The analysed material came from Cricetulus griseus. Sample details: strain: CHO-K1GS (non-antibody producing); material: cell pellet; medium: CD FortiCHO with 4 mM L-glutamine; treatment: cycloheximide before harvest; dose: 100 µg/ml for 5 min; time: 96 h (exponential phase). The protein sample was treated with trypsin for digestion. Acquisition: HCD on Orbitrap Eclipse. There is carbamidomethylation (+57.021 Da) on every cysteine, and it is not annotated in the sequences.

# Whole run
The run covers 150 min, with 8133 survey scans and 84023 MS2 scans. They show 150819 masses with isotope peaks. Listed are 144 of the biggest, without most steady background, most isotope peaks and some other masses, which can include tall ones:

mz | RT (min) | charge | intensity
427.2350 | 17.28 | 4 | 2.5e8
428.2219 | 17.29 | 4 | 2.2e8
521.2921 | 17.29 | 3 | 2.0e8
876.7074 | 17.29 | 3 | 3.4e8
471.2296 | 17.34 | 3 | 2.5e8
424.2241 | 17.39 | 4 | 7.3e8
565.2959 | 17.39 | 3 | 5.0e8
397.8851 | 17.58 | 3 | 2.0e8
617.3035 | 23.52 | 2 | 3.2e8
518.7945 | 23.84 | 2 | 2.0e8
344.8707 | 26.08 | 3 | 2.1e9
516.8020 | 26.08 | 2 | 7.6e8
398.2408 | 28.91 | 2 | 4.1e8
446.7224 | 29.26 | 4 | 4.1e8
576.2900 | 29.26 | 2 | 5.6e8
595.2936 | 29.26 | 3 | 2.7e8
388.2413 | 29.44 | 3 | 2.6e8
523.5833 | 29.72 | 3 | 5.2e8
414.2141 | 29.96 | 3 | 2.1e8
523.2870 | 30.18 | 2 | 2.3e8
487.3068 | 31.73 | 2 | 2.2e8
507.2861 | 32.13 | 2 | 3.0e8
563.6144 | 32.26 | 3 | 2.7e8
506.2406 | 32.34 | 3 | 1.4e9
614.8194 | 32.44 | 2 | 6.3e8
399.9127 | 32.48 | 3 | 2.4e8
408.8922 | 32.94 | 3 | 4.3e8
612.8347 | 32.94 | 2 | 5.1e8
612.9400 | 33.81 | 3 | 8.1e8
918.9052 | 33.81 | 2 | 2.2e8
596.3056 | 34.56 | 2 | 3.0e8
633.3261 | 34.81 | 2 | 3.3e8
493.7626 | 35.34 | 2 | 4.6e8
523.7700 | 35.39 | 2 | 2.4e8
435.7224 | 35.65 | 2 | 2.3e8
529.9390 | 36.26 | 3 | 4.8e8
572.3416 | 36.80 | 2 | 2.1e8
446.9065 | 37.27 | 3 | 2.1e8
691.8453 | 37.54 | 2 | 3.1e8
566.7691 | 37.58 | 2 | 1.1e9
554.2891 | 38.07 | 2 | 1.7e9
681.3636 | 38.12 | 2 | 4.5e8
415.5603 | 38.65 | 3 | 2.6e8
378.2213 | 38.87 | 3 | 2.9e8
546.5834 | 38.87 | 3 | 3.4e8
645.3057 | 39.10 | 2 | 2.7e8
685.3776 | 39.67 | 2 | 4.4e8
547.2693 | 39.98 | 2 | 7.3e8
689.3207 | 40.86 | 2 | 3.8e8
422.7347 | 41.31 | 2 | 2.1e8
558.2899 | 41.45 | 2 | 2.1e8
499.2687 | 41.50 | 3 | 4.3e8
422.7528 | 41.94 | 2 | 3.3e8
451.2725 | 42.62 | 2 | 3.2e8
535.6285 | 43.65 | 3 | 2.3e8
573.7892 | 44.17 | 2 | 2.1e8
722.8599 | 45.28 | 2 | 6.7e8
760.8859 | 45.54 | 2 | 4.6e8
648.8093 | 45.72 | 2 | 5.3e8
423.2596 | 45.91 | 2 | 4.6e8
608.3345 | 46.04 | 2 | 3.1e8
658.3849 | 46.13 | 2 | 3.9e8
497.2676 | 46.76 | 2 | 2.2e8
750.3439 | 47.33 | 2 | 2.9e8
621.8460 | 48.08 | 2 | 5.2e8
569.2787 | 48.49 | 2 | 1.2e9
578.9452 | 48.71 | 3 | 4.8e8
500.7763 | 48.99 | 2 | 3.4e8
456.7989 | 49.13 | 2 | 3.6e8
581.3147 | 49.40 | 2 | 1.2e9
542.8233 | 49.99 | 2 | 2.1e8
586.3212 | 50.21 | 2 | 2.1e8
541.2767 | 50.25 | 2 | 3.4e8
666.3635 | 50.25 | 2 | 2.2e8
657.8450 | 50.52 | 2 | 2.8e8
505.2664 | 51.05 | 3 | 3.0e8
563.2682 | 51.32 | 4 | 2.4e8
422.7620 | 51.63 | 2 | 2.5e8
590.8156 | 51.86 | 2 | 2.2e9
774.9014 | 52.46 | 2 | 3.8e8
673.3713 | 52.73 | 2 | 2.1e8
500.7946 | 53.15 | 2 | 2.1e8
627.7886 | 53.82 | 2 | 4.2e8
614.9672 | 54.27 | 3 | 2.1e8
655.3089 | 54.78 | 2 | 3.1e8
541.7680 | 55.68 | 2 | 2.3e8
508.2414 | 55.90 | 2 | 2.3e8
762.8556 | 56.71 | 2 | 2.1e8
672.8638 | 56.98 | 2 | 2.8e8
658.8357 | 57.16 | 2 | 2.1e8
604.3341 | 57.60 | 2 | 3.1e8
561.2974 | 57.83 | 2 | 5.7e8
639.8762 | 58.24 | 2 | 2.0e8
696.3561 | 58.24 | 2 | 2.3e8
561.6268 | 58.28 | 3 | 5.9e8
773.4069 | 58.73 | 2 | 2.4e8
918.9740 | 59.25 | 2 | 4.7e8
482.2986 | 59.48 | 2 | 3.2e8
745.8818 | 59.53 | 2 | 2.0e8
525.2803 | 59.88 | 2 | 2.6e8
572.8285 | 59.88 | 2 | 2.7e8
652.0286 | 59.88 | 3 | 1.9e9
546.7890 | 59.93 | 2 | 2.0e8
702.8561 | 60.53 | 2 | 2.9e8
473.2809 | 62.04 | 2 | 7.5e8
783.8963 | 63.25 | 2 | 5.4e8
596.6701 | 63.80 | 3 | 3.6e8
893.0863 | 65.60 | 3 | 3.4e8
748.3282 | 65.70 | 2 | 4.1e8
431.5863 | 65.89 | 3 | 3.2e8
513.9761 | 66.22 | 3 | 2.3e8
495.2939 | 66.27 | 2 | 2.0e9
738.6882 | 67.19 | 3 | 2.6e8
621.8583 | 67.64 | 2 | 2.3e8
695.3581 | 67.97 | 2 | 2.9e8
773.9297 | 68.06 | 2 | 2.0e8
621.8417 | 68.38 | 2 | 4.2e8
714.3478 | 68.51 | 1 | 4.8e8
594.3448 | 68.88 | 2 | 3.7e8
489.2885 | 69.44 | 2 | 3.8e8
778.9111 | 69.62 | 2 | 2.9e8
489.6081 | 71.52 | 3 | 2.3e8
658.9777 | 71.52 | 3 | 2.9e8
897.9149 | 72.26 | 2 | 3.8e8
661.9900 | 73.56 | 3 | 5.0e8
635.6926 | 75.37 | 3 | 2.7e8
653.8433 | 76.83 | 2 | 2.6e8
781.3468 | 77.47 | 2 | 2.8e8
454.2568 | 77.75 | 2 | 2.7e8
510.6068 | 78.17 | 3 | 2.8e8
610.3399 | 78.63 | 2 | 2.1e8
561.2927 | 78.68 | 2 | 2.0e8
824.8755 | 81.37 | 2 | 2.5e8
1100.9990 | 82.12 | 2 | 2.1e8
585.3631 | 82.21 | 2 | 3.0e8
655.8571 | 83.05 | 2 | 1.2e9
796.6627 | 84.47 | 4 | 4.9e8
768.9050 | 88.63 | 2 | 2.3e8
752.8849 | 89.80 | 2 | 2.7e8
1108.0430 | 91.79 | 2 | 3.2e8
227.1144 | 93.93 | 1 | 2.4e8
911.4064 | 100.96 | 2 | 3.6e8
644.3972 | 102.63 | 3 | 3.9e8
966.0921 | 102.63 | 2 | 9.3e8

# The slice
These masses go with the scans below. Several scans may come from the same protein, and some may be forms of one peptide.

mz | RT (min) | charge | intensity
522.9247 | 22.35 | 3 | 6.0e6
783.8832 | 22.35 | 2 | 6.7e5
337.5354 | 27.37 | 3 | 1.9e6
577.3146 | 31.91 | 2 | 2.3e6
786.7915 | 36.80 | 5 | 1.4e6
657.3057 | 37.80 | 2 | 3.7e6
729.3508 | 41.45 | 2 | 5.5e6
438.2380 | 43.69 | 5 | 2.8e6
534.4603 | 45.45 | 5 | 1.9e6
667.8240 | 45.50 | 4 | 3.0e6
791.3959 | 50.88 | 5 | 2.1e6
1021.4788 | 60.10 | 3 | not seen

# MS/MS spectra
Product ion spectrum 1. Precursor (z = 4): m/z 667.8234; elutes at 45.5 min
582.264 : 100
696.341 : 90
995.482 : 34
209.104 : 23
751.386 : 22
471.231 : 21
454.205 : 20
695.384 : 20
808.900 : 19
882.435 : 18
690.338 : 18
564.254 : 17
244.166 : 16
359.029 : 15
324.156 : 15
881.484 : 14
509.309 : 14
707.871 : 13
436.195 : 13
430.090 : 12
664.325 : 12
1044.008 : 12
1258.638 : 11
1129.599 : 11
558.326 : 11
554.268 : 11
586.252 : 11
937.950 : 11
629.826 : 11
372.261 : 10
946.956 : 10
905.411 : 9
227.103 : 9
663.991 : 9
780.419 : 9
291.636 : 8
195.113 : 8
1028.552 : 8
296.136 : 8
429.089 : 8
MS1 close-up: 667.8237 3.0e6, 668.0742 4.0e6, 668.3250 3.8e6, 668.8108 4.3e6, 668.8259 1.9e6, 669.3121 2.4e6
Peak annotations: 195.113 (int(PP)) | 209.104 (b2) | 227.103 (int(PE)) | 244.166 (y2) | 291.636 (b6 2+) | 296.136 (b3) | 324.156 (int(PPE)) | 372.261 (y3) | 436.195 (b5-H2O) | 454.205 (b5) | 554.268 (a6) | 558.326 (y5) | 564.254 (b6-H2O) | 582.264 (b6) | 586.252 (int(PPEFD)) | 629.826 (y11 2+) | 663.991 (y18 3+) | 664.325 (y18 3+ iso1) | 695.384 (y6) | 696.341 (y19 3+) | 707.871 (y13 2+) | 751.386 (y14 2+) | 808.900 (y15 2+) | 881.484 (y8) | 882.435 (y16 2+) | 905.411 (b9) | 937.950 (y17-H2O 2+) | 946.956 (y17 2+) | 995.482 (y18 2+) | 1028.552 (y9) | 1044.008 (y19 2+) | 1129.599 (y10) | 1258.638 (y11)
Plausible peptides:
1. AHSSAQPPEFDSGVETFSVHADKPK 99%
Source protein: Zona occludens protein 1 (Tjp1, A0A9J7JLA0)

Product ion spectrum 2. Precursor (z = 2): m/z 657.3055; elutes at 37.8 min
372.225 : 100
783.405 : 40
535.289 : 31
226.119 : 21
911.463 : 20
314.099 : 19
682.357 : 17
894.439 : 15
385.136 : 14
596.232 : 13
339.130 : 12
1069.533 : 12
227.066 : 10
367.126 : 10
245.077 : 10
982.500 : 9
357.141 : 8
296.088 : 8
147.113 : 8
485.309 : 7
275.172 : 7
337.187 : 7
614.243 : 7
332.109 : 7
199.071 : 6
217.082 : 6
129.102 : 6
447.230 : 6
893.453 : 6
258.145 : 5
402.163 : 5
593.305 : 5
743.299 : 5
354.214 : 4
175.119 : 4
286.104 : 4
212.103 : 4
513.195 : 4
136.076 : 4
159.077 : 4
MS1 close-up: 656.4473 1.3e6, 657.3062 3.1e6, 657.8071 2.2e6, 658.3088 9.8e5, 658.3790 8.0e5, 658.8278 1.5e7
Peak annotations: 129.102 (y1-H2O) | 136.076 (immonium Y) | 147.113 (y1) | 159.077 (int(SA)) | 217.082 (a2) | 226.119 (int(PQ)) | 227.066 (b2-H2O) | 245.077 (b2) | 258.145 (y2-NH3) | 275.172 (y2) | 314.099 (b3-H2O) | 332.109 (b3) | 354.214 (y3-H2O) | 372.225 (y3) | 385.136 (b4-H2O) | 402.163 (int(DSAQ)) | 447.230 (y7-H2O 2+) | 513.195 (b5-H2O) | 535.289 (y4) | 614.243 (b6-H2O) | 682.357 (y5) | 783.405 (y6) | 893.453 (y7-H2O) | 894.439 (y7-NH3) | 911.463 (y7) | 982.500 (y8) | 1069.533 (y9)
Plausible peptides:
1. EDSAQTFYPQK 99%
Source protein: Zona occludens protein 1 (Tjp1, A0A9J7JLA0)

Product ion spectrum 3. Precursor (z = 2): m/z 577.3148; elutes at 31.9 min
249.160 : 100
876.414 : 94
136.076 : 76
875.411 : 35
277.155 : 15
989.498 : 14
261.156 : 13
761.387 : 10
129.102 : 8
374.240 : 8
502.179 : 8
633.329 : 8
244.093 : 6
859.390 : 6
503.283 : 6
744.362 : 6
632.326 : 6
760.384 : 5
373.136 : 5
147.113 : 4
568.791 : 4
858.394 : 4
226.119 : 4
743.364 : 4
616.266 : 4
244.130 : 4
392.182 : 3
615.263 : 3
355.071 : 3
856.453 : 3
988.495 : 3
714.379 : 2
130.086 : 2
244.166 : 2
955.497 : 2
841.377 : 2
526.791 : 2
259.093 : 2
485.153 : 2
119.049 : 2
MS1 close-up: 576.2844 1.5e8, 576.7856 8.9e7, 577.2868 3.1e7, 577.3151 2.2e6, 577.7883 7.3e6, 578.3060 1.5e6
Peak annotations: 129.102 (y1-H2O) | 130.086 (y1-NH3) | 147.113 (y1) | 244.166 (y2) | 526.791 (y10 2+) | 568.791 (precursor-NH3 2+) | 856.453 (y8) | 989.498 (b10-H2O)
Plausible peptides:
1. TPVNGAEQLPK 90%
Source protein: Zona occludens protein 1 (Tjp1, A0A9J7JLA0)
Probably co-isolated: YIDQEELNK [z=2] - 261.156 (y2) | 277.155 (b2) | 374.240 (y3) | 392.182 (b3) | 503.283 (y4) | 632.326 (y5) | 760.384 (y6) | 875.411 (y7) | 988.495 (y8)

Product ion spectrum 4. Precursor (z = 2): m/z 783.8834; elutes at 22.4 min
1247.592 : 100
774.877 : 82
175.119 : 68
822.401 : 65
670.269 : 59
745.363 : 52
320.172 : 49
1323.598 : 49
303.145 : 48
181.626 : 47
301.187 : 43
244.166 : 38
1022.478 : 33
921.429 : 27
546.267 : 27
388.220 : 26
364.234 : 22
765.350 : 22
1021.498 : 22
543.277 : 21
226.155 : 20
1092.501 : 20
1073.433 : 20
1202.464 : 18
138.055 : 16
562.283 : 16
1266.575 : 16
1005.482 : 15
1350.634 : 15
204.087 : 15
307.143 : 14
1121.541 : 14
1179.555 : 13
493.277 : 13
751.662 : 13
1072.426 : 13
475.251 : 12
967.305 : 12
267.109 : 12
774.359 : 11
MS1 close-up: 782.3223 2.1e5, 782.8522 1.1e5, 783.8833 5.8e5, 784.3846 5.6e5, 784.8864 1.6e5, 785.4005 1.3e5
Peak annotations: 226.155 (y2-H2O) | 244.166 (y2) | 301.187 (y3) | 303.145 (b2-NH3) | 320.172 (b2) | 388.220 (y4) | 475.251 (y5) | 546.267 (b4) | 562.283 (y6) | 745.363 (b6) | 774.877 (precursor-H2O 2+) | 822.401 (y8) | 1005.482 (b8) | 1021.498 (y10) | 1247.592 (y12) | 1266.575 (b11) | 1323.598 (b12)
Plausible peptides:
1. YRPEAQPYSSSGPK 99%
Source protein: Zona occludens protein 1 (Tjp1, A0A9J7JLA0)

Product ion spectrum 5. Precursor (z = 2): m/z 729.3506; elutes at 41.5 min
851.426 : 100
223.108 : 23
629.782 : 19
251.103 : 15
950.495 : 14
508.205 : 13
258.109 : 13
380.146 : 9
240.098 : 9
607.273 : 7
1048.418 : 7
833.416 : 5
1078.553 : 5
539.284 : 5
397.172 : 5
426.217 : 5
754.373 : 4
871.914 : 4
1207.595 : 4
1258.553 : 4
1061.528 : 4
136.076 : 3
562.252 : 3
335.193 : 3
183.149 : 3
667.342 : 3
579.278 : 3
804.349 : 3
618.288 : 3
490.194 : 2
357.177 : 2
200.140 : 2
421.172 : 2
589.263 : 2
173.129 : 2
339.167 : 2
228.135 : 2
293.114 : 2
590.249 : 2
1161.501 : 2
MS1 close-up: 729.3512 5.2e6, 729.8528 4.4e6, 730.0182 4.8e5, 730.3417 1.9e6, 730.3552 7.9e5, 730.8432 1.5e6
Peak annotations: 136.076 (immonium Y) | 200.140 (int(QV-CO)) | 223.108 (a2) | 228.135 (int(QV)) | 240.098 (int(EQ-H2O)) | 251.103 (b2) | 258.109 (int(EQ)) | 293.114 (int(YE)) | 335.193 (y3) | 339.167 (int(EQV-H2O)) | 357.177 (int(EQV)) | 380.146 (b3) | 421.172 (int(YEQ)) | 426.217 (y8 2+) | 490.194 (b4-H2O) | 508.205 (b4) | 539.284 (y5) | 579.278 (a5) | 589.263 (b5-H2O) | 590.249 (b5-NH3) | 607.273 (b5) | 667.342 (y6) | 754.373 (y7) | 833.416 (y8-H2O) | 851.426 (y8) | 950.495 (y9) | 1061.528 (y10-NH3) | 1078.553 (y10) | 1207.595 (y11)
Plausible peptides:
1. SYEQVPSQGFTSK 99%
Source protein: Zona occludens protein 1 (Tjp1, A0A9J7JLA0)
Probably co-isolated: SIPLDEGEDEAQR [z=2] - 618.288 (y5) | 804.349 (y7) | 1048.418 (y9) | 1161.501 (y10) | 1258.553 (y11)

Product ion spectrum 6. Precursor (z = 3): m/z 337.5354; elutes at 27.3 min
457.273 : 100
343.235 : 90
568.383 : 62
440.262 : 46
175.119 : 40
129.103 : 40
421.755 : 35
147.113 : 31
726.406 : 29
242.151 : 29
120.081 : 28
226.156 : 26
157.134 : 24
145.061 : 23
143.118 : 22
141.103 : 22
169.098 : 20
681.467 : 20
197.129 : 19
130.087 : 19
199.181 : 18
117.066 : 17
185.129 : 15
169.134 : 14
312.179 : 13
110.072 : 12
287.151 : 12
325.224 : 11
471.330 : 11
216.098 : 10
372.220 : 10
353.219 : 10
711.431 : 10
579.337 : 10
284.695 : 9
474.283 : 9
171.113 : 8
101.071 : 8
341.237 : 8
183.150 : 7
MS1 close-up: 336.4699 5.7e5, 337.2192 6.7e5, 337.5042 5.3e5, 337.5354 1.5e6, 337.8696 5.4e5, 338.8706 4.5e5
Peak annotations: 120.081 (immonium F) | 141.103 (a2) | 169.098 (b2) | 175.119 (y1) | 372.220 (y6 2+) | 421.755 (y7 2+) | 440.262 (y4) | 457.273 (y8 2+) | 474.283 (int(AVFR)) | 579.337 (y5-NH3) | 726.406 (y6-NH3)
Plausible peptides:
1. PAVFRPPAR 99%
Source protein: Zona occludens protein 1 (Tjp1, A0A9J7JLA0)

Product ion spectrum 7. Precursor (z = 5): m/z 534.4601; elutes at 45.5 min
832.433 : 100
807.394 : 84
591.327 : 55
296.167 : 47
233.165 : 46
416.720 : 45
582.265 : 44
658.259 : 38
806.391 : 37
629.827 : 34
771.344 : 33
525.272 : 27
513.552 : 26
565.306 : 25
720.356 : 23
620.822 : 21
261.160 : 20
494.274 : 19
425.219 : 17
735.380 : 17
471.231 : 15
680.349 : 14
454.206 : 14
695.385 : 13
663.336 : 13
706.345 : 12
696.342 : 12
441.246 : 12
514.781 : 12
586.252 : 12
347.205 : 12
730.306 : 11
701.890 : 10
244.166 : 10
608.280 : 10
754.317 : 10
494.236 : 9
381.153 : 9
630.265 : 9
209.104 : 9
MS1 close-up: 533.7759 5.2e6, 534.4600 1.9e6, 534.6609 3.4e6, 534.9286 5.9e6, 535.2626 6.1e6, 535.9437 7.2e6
The same neutral mass as scan 1, at another charge and at about the same time. Shared peaks include scan 1's b2, b5, b6, y2, y6, y11 2+ and y19 3+.
Peak annotations: 209.104 (b2) | 244.166 (y2) | 441.246 (y8 2+) | 454.206 (b5) | 514.781 (y9 2+) | 565.306 (y10 2+) | 582.265 (b6) | 586.252 (int(PPEFD)) | 620.822 (y11-H2O 2+) | 629.827 (y11 2+) | 695.385 (y6) | 696.342 (y19 3+)
Plausible peptides:
1. AHSSAQPPEFDSGVETFSVHADKPK 90%
Source protein: Zona occludens protein 1 (Tjp1, A0A9J7JLA0)
Probably co-isolated: YNDQHIPGSPFTAR [z=3] - 347.205 (y3) | 494.274 (y4) | 591.327 (y5) | 658.259 (b5) | 735.380 (y7) | 771.344 (b6) | 832.433 (y8)

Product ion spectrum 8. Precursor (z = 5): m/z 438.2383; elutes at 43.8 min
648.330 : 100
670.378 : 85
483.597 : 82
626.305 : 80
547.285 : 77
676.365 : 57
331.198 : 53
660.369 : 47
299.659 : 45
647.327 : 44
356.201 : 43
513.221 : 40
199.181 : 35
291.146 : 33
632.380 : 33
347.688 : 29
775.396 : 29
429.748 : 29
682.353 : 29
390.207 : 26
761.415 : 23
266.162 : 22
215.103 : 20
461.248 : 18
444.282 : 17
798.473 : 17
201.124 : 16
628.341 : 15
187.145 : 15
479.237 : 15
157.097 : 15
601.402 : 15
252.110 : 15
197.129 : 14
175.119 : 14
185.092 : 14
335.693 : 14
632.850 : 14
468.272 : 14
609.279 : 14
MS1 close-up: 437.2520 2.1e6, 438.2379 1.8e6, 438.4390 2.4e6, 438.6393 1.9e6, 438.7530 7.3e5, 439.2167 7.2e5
Peak annotations: 157.097 (y3-H2O 2+) | 331.198 (y3) | 335.693 (y6 2+) | 444.282 (y4) | 468.272 (y8 2+) | 479.237 (int(NHNL)) | 483.597 (y13 3+) | 513.221 (b4) | 609.279 (b5-NH3) | 626.305 (b5) | 632.850 (y11 2+) | 670.378 (y6) | 676.365 (y12 2+) | 798.473 (y7)
Plausible peptides:
1. FNHNLLPSETVHKPELPSK 99%
Source protein: Zona occludens protein 1 (Tjp1, A0A9J7JLA0)

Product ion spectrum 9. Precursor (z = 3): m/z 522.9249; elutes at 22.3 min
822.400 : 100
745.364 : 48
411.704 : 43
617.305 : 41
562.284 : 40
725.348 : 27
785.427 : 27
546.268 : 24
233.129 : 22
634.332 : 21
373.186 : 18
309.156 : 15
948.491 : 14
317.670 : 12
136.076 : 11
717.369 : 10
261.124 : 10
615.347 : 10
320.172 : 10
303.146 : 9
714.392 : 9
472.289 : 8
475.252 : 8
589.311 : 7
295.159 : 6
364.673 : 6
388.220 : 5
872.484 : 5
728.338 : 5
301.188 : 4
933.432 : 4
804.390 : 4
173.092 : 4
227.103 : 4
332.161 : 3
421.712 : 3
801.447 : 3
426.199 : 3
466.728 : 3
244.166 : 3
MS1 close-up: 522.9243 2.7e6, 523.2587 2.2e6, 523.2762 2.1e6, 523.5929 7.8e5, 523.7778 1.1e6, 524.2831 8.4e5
The same neutral mass as scan 4, in a different charge state and at about the same time. Shared peaks include scan 4's b4, b6, y2, y3, y4, y5, y6 and y8.
Peak annotations: 136.076 (immonium Y) | 227.103 (int(PE)) | 244.166 (y2) | 301.188 (y3) | 303.146 (b2-NH3) | 309.156 (b5 2+) | 320.172 (b2) | 364.673 (b6-NH3 2+) | 373.186 (b6 2+) | 388.220 (y4) | 411.704 (y8 2+) | 421.712 (b7 2+) | 426.199 (int(PEAQ)) | 466.728 (y9-H2O 2+) | 475.252 (y5) | 546.268 (b4) | 562.284 (y6) | 589.311 (a5) | 617.305 (b5) | 717.369 (a6) | 725.348 (y7) | 728.338 (b6-NH3) | 745.364 (b6) | 804.390 (y8-H2O) | 822.400 (y8) | 933.432 (y9-NH3)
Plausible peptides:
1. YRPEAQPYSSSGPK 99%
Source protein: Zona occludens protein 1 (Tjp1, A0A9J7JLA0)
Probably co-isolated: PYANQPTVR [z=2] - 261.124 (b2) | 332.161 (b3) | 472.289 (y4) | 714.392 (y6) | 785.427 (y7) | 948.491 (y8)

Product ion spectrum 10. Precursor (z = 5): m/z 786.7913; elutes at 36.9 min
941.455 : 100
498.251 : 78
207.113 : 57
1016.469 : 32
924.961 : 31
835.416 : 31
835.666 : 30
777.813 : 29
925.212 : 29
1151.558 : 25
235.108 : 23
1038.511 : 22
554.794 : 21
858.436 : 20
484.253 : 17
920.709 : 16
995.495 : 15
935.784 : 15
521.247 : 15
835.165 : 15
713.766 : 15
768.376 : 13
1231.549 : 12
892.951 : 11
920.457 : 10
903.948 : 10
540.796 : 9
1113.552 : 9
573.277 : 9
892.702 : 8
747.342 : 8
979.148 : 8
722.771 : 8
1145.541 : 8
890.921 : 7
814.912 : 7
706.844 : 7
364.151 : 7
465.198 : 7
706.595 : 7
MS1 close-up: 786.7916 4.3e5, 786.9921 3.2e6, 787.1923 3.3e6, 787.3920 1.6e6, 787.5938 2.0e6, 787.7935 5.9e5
Peak annotations: 207.113 (a2) | 235.108 (b2) | 364.151 (b3) | 465.198 (b4) | 498.251 (b9 2+) | 521.247 (int(PASQH)) | 554.794 (b10 2+) | 814.912 (b15 2+) | 858.436 (b8) | 941.455 (y26 3+) | 979.148 (y27 3+) | 995.495 (b9) | 1016.469 (y9) | 1038.511 (y19 2+) | 1151.558 (y21 2+) | 1231.549 (y11)
Plausible peptides:
1. SFETKPPAHIPASQHPEPAKPVHSQSQPNFSSYSSK 90%
Source protein: Zona occludens protein 1 (Tjp1, A0A9J7JLA0)

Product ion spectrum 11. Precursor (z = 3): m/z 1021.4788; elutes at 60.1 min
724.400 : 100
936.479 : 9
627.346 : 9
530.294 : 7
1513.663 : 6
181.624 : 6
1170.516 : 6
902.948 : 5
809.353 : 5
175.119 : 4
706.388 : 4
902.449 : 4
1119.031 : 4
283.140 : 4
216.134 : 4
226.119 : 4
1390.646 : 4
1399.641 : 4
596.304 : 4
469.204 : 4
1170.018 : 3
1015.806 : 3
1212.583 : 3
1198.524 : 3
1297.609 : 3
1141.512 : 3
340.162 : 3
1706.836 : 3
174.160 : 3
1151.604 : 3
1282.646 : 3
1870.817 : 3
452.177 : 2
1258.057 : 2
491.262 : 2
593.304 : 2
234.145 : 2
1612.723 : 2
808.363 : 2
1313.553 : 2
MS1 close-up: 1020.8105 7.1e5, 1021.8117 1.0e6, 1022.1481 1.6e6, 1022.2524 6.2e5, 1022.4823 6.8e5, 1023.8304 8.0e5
Peak annotations: 216.134 (y2-H2O) | 226.119 (int(PQ)) | 234.145 (y2) | 283.140 (b3) | 340.162 (b4) | 452.177 (b5-NH3) | 469.204 (b5) | 491.262 (int(PPPAQ)) | 530.294 (y5) | 627.346 (y6) | 706.388 (y7-H2O) | 724.400 (y7) | 808.363 (b9-H2O) | 936.479 (y9) | 1015.806 (precursor-NH3 3+) | 1119.031 (y20 2+) | 1141.512 (b12) | 1151.604 (y11) | 1170.018 (b22 2+) | 1170.516 (b22 2+ iso1) | 1258.057 (b24-H2O 2+) | 1282.646 (y12) | 1297.609 (y24 2+) | 1390.646 (y26 2+) | 1513.663 (b15-NH3)
Plausible peptides:
1. GPQGEGNSVSLDFQNSYMSKPDPPPAQSK 90%
Source protein: Zona occludens protein 1 (Tjp1, A0A9J7JLA0)

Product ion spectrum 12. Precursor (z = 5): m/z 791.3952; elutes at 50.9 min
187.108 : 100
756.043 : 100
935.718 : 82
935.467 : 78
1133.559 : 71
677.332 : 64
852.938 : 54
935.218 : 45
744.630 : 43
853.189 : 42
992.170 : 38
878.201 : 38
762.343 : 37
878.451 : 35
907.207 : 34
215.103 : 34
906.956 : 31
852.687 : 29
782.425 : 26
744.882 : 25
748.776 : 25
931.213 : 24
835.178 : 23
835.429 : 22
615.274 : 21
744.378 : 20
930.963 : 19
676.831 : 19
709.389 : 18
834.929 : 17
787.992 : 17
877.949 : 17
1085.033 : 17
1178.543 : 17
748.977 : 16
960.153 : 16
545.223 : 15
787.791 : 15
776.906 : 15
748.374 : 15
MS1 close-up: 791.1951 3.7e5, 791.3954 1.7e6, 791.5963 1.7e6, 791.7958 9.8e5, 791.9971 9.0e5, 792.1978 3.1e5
Peak annotations: 187.108 (a2) | 215.103 (b2) | 545.223 (b5) | 615.274 (y5) | 748.374 (y36 5+) | 756.043 (y22 3+) | 762.343 (y6) | 787.791 (precursor-NH3 5+) | 787.992 (precursor-NH3 5+ iso1) | 992.170 (y29 3+) | 1085.033 (y21 2+) | 1133.559 (y22 2+)
Plausible peptides:
1. DVNDTASFKPPEVASKPPSASLAGPKPASQSQFSEHDK isolated at M+1 60%
2. other 40%
Source protein: Zona occludens protein 1 (Tjp1, A0A9J7JLA0), if the peptide is right

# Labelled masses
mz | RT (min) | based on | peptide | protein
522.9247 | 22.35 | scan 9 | YRPEAQPYSSSGPK | Tjp1
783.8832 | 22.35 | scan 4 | YRPEAQPYSSSGPK | Tjp1
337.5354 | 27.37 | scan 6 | PAVFRPPAR | Tjp1
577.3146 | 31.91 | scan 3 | TPVNGAEQLPK | Tjp1
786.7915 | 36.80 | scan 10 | SFETKPPAHIPASQHPEPAKPVHSQSQPNFSSYSSK | Tjp1
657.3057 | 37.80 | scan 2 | EDSAQTFYPQK | Tjp1
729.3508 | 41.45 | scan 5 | SYEQVPSQGFTSK | Tjp1
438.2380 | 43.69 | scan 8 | FNHNLLPSETVHKPELPSK | Tjp1
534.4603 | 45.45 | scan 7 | AHSSAQPPEFDSGVETFSVHADKPK | Tjp1
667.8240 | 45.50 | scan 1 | AHSSAQPPEFDSGVETFSVHADKPK | Tjp1
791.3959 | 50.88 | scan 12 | DVNDTASFKPPEVASKPPSASLAGPKPASQSQFSEHDK isolated at M+1 (uncertain) | Tjp1, if the peptide is right
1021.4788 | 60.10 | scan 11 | GPQGEGNSVSLDFQNSYMSKPDPPPAQSK | Tjp1

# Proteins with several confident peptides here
- Scans 1, 2, 3, 4, 5, 6, 7, 8, 9, 10 and 11: 9 peptides of Zona occludens protein 1 (Tjp1, A0A9J7JLA0). These scans cover residues 1171-1184, 1198-1210, 1366-1401, 1452-1500, 1506-1516, 1546-1564 and 1575-1599 of its 1766 residues. Scan 12 may belong here too.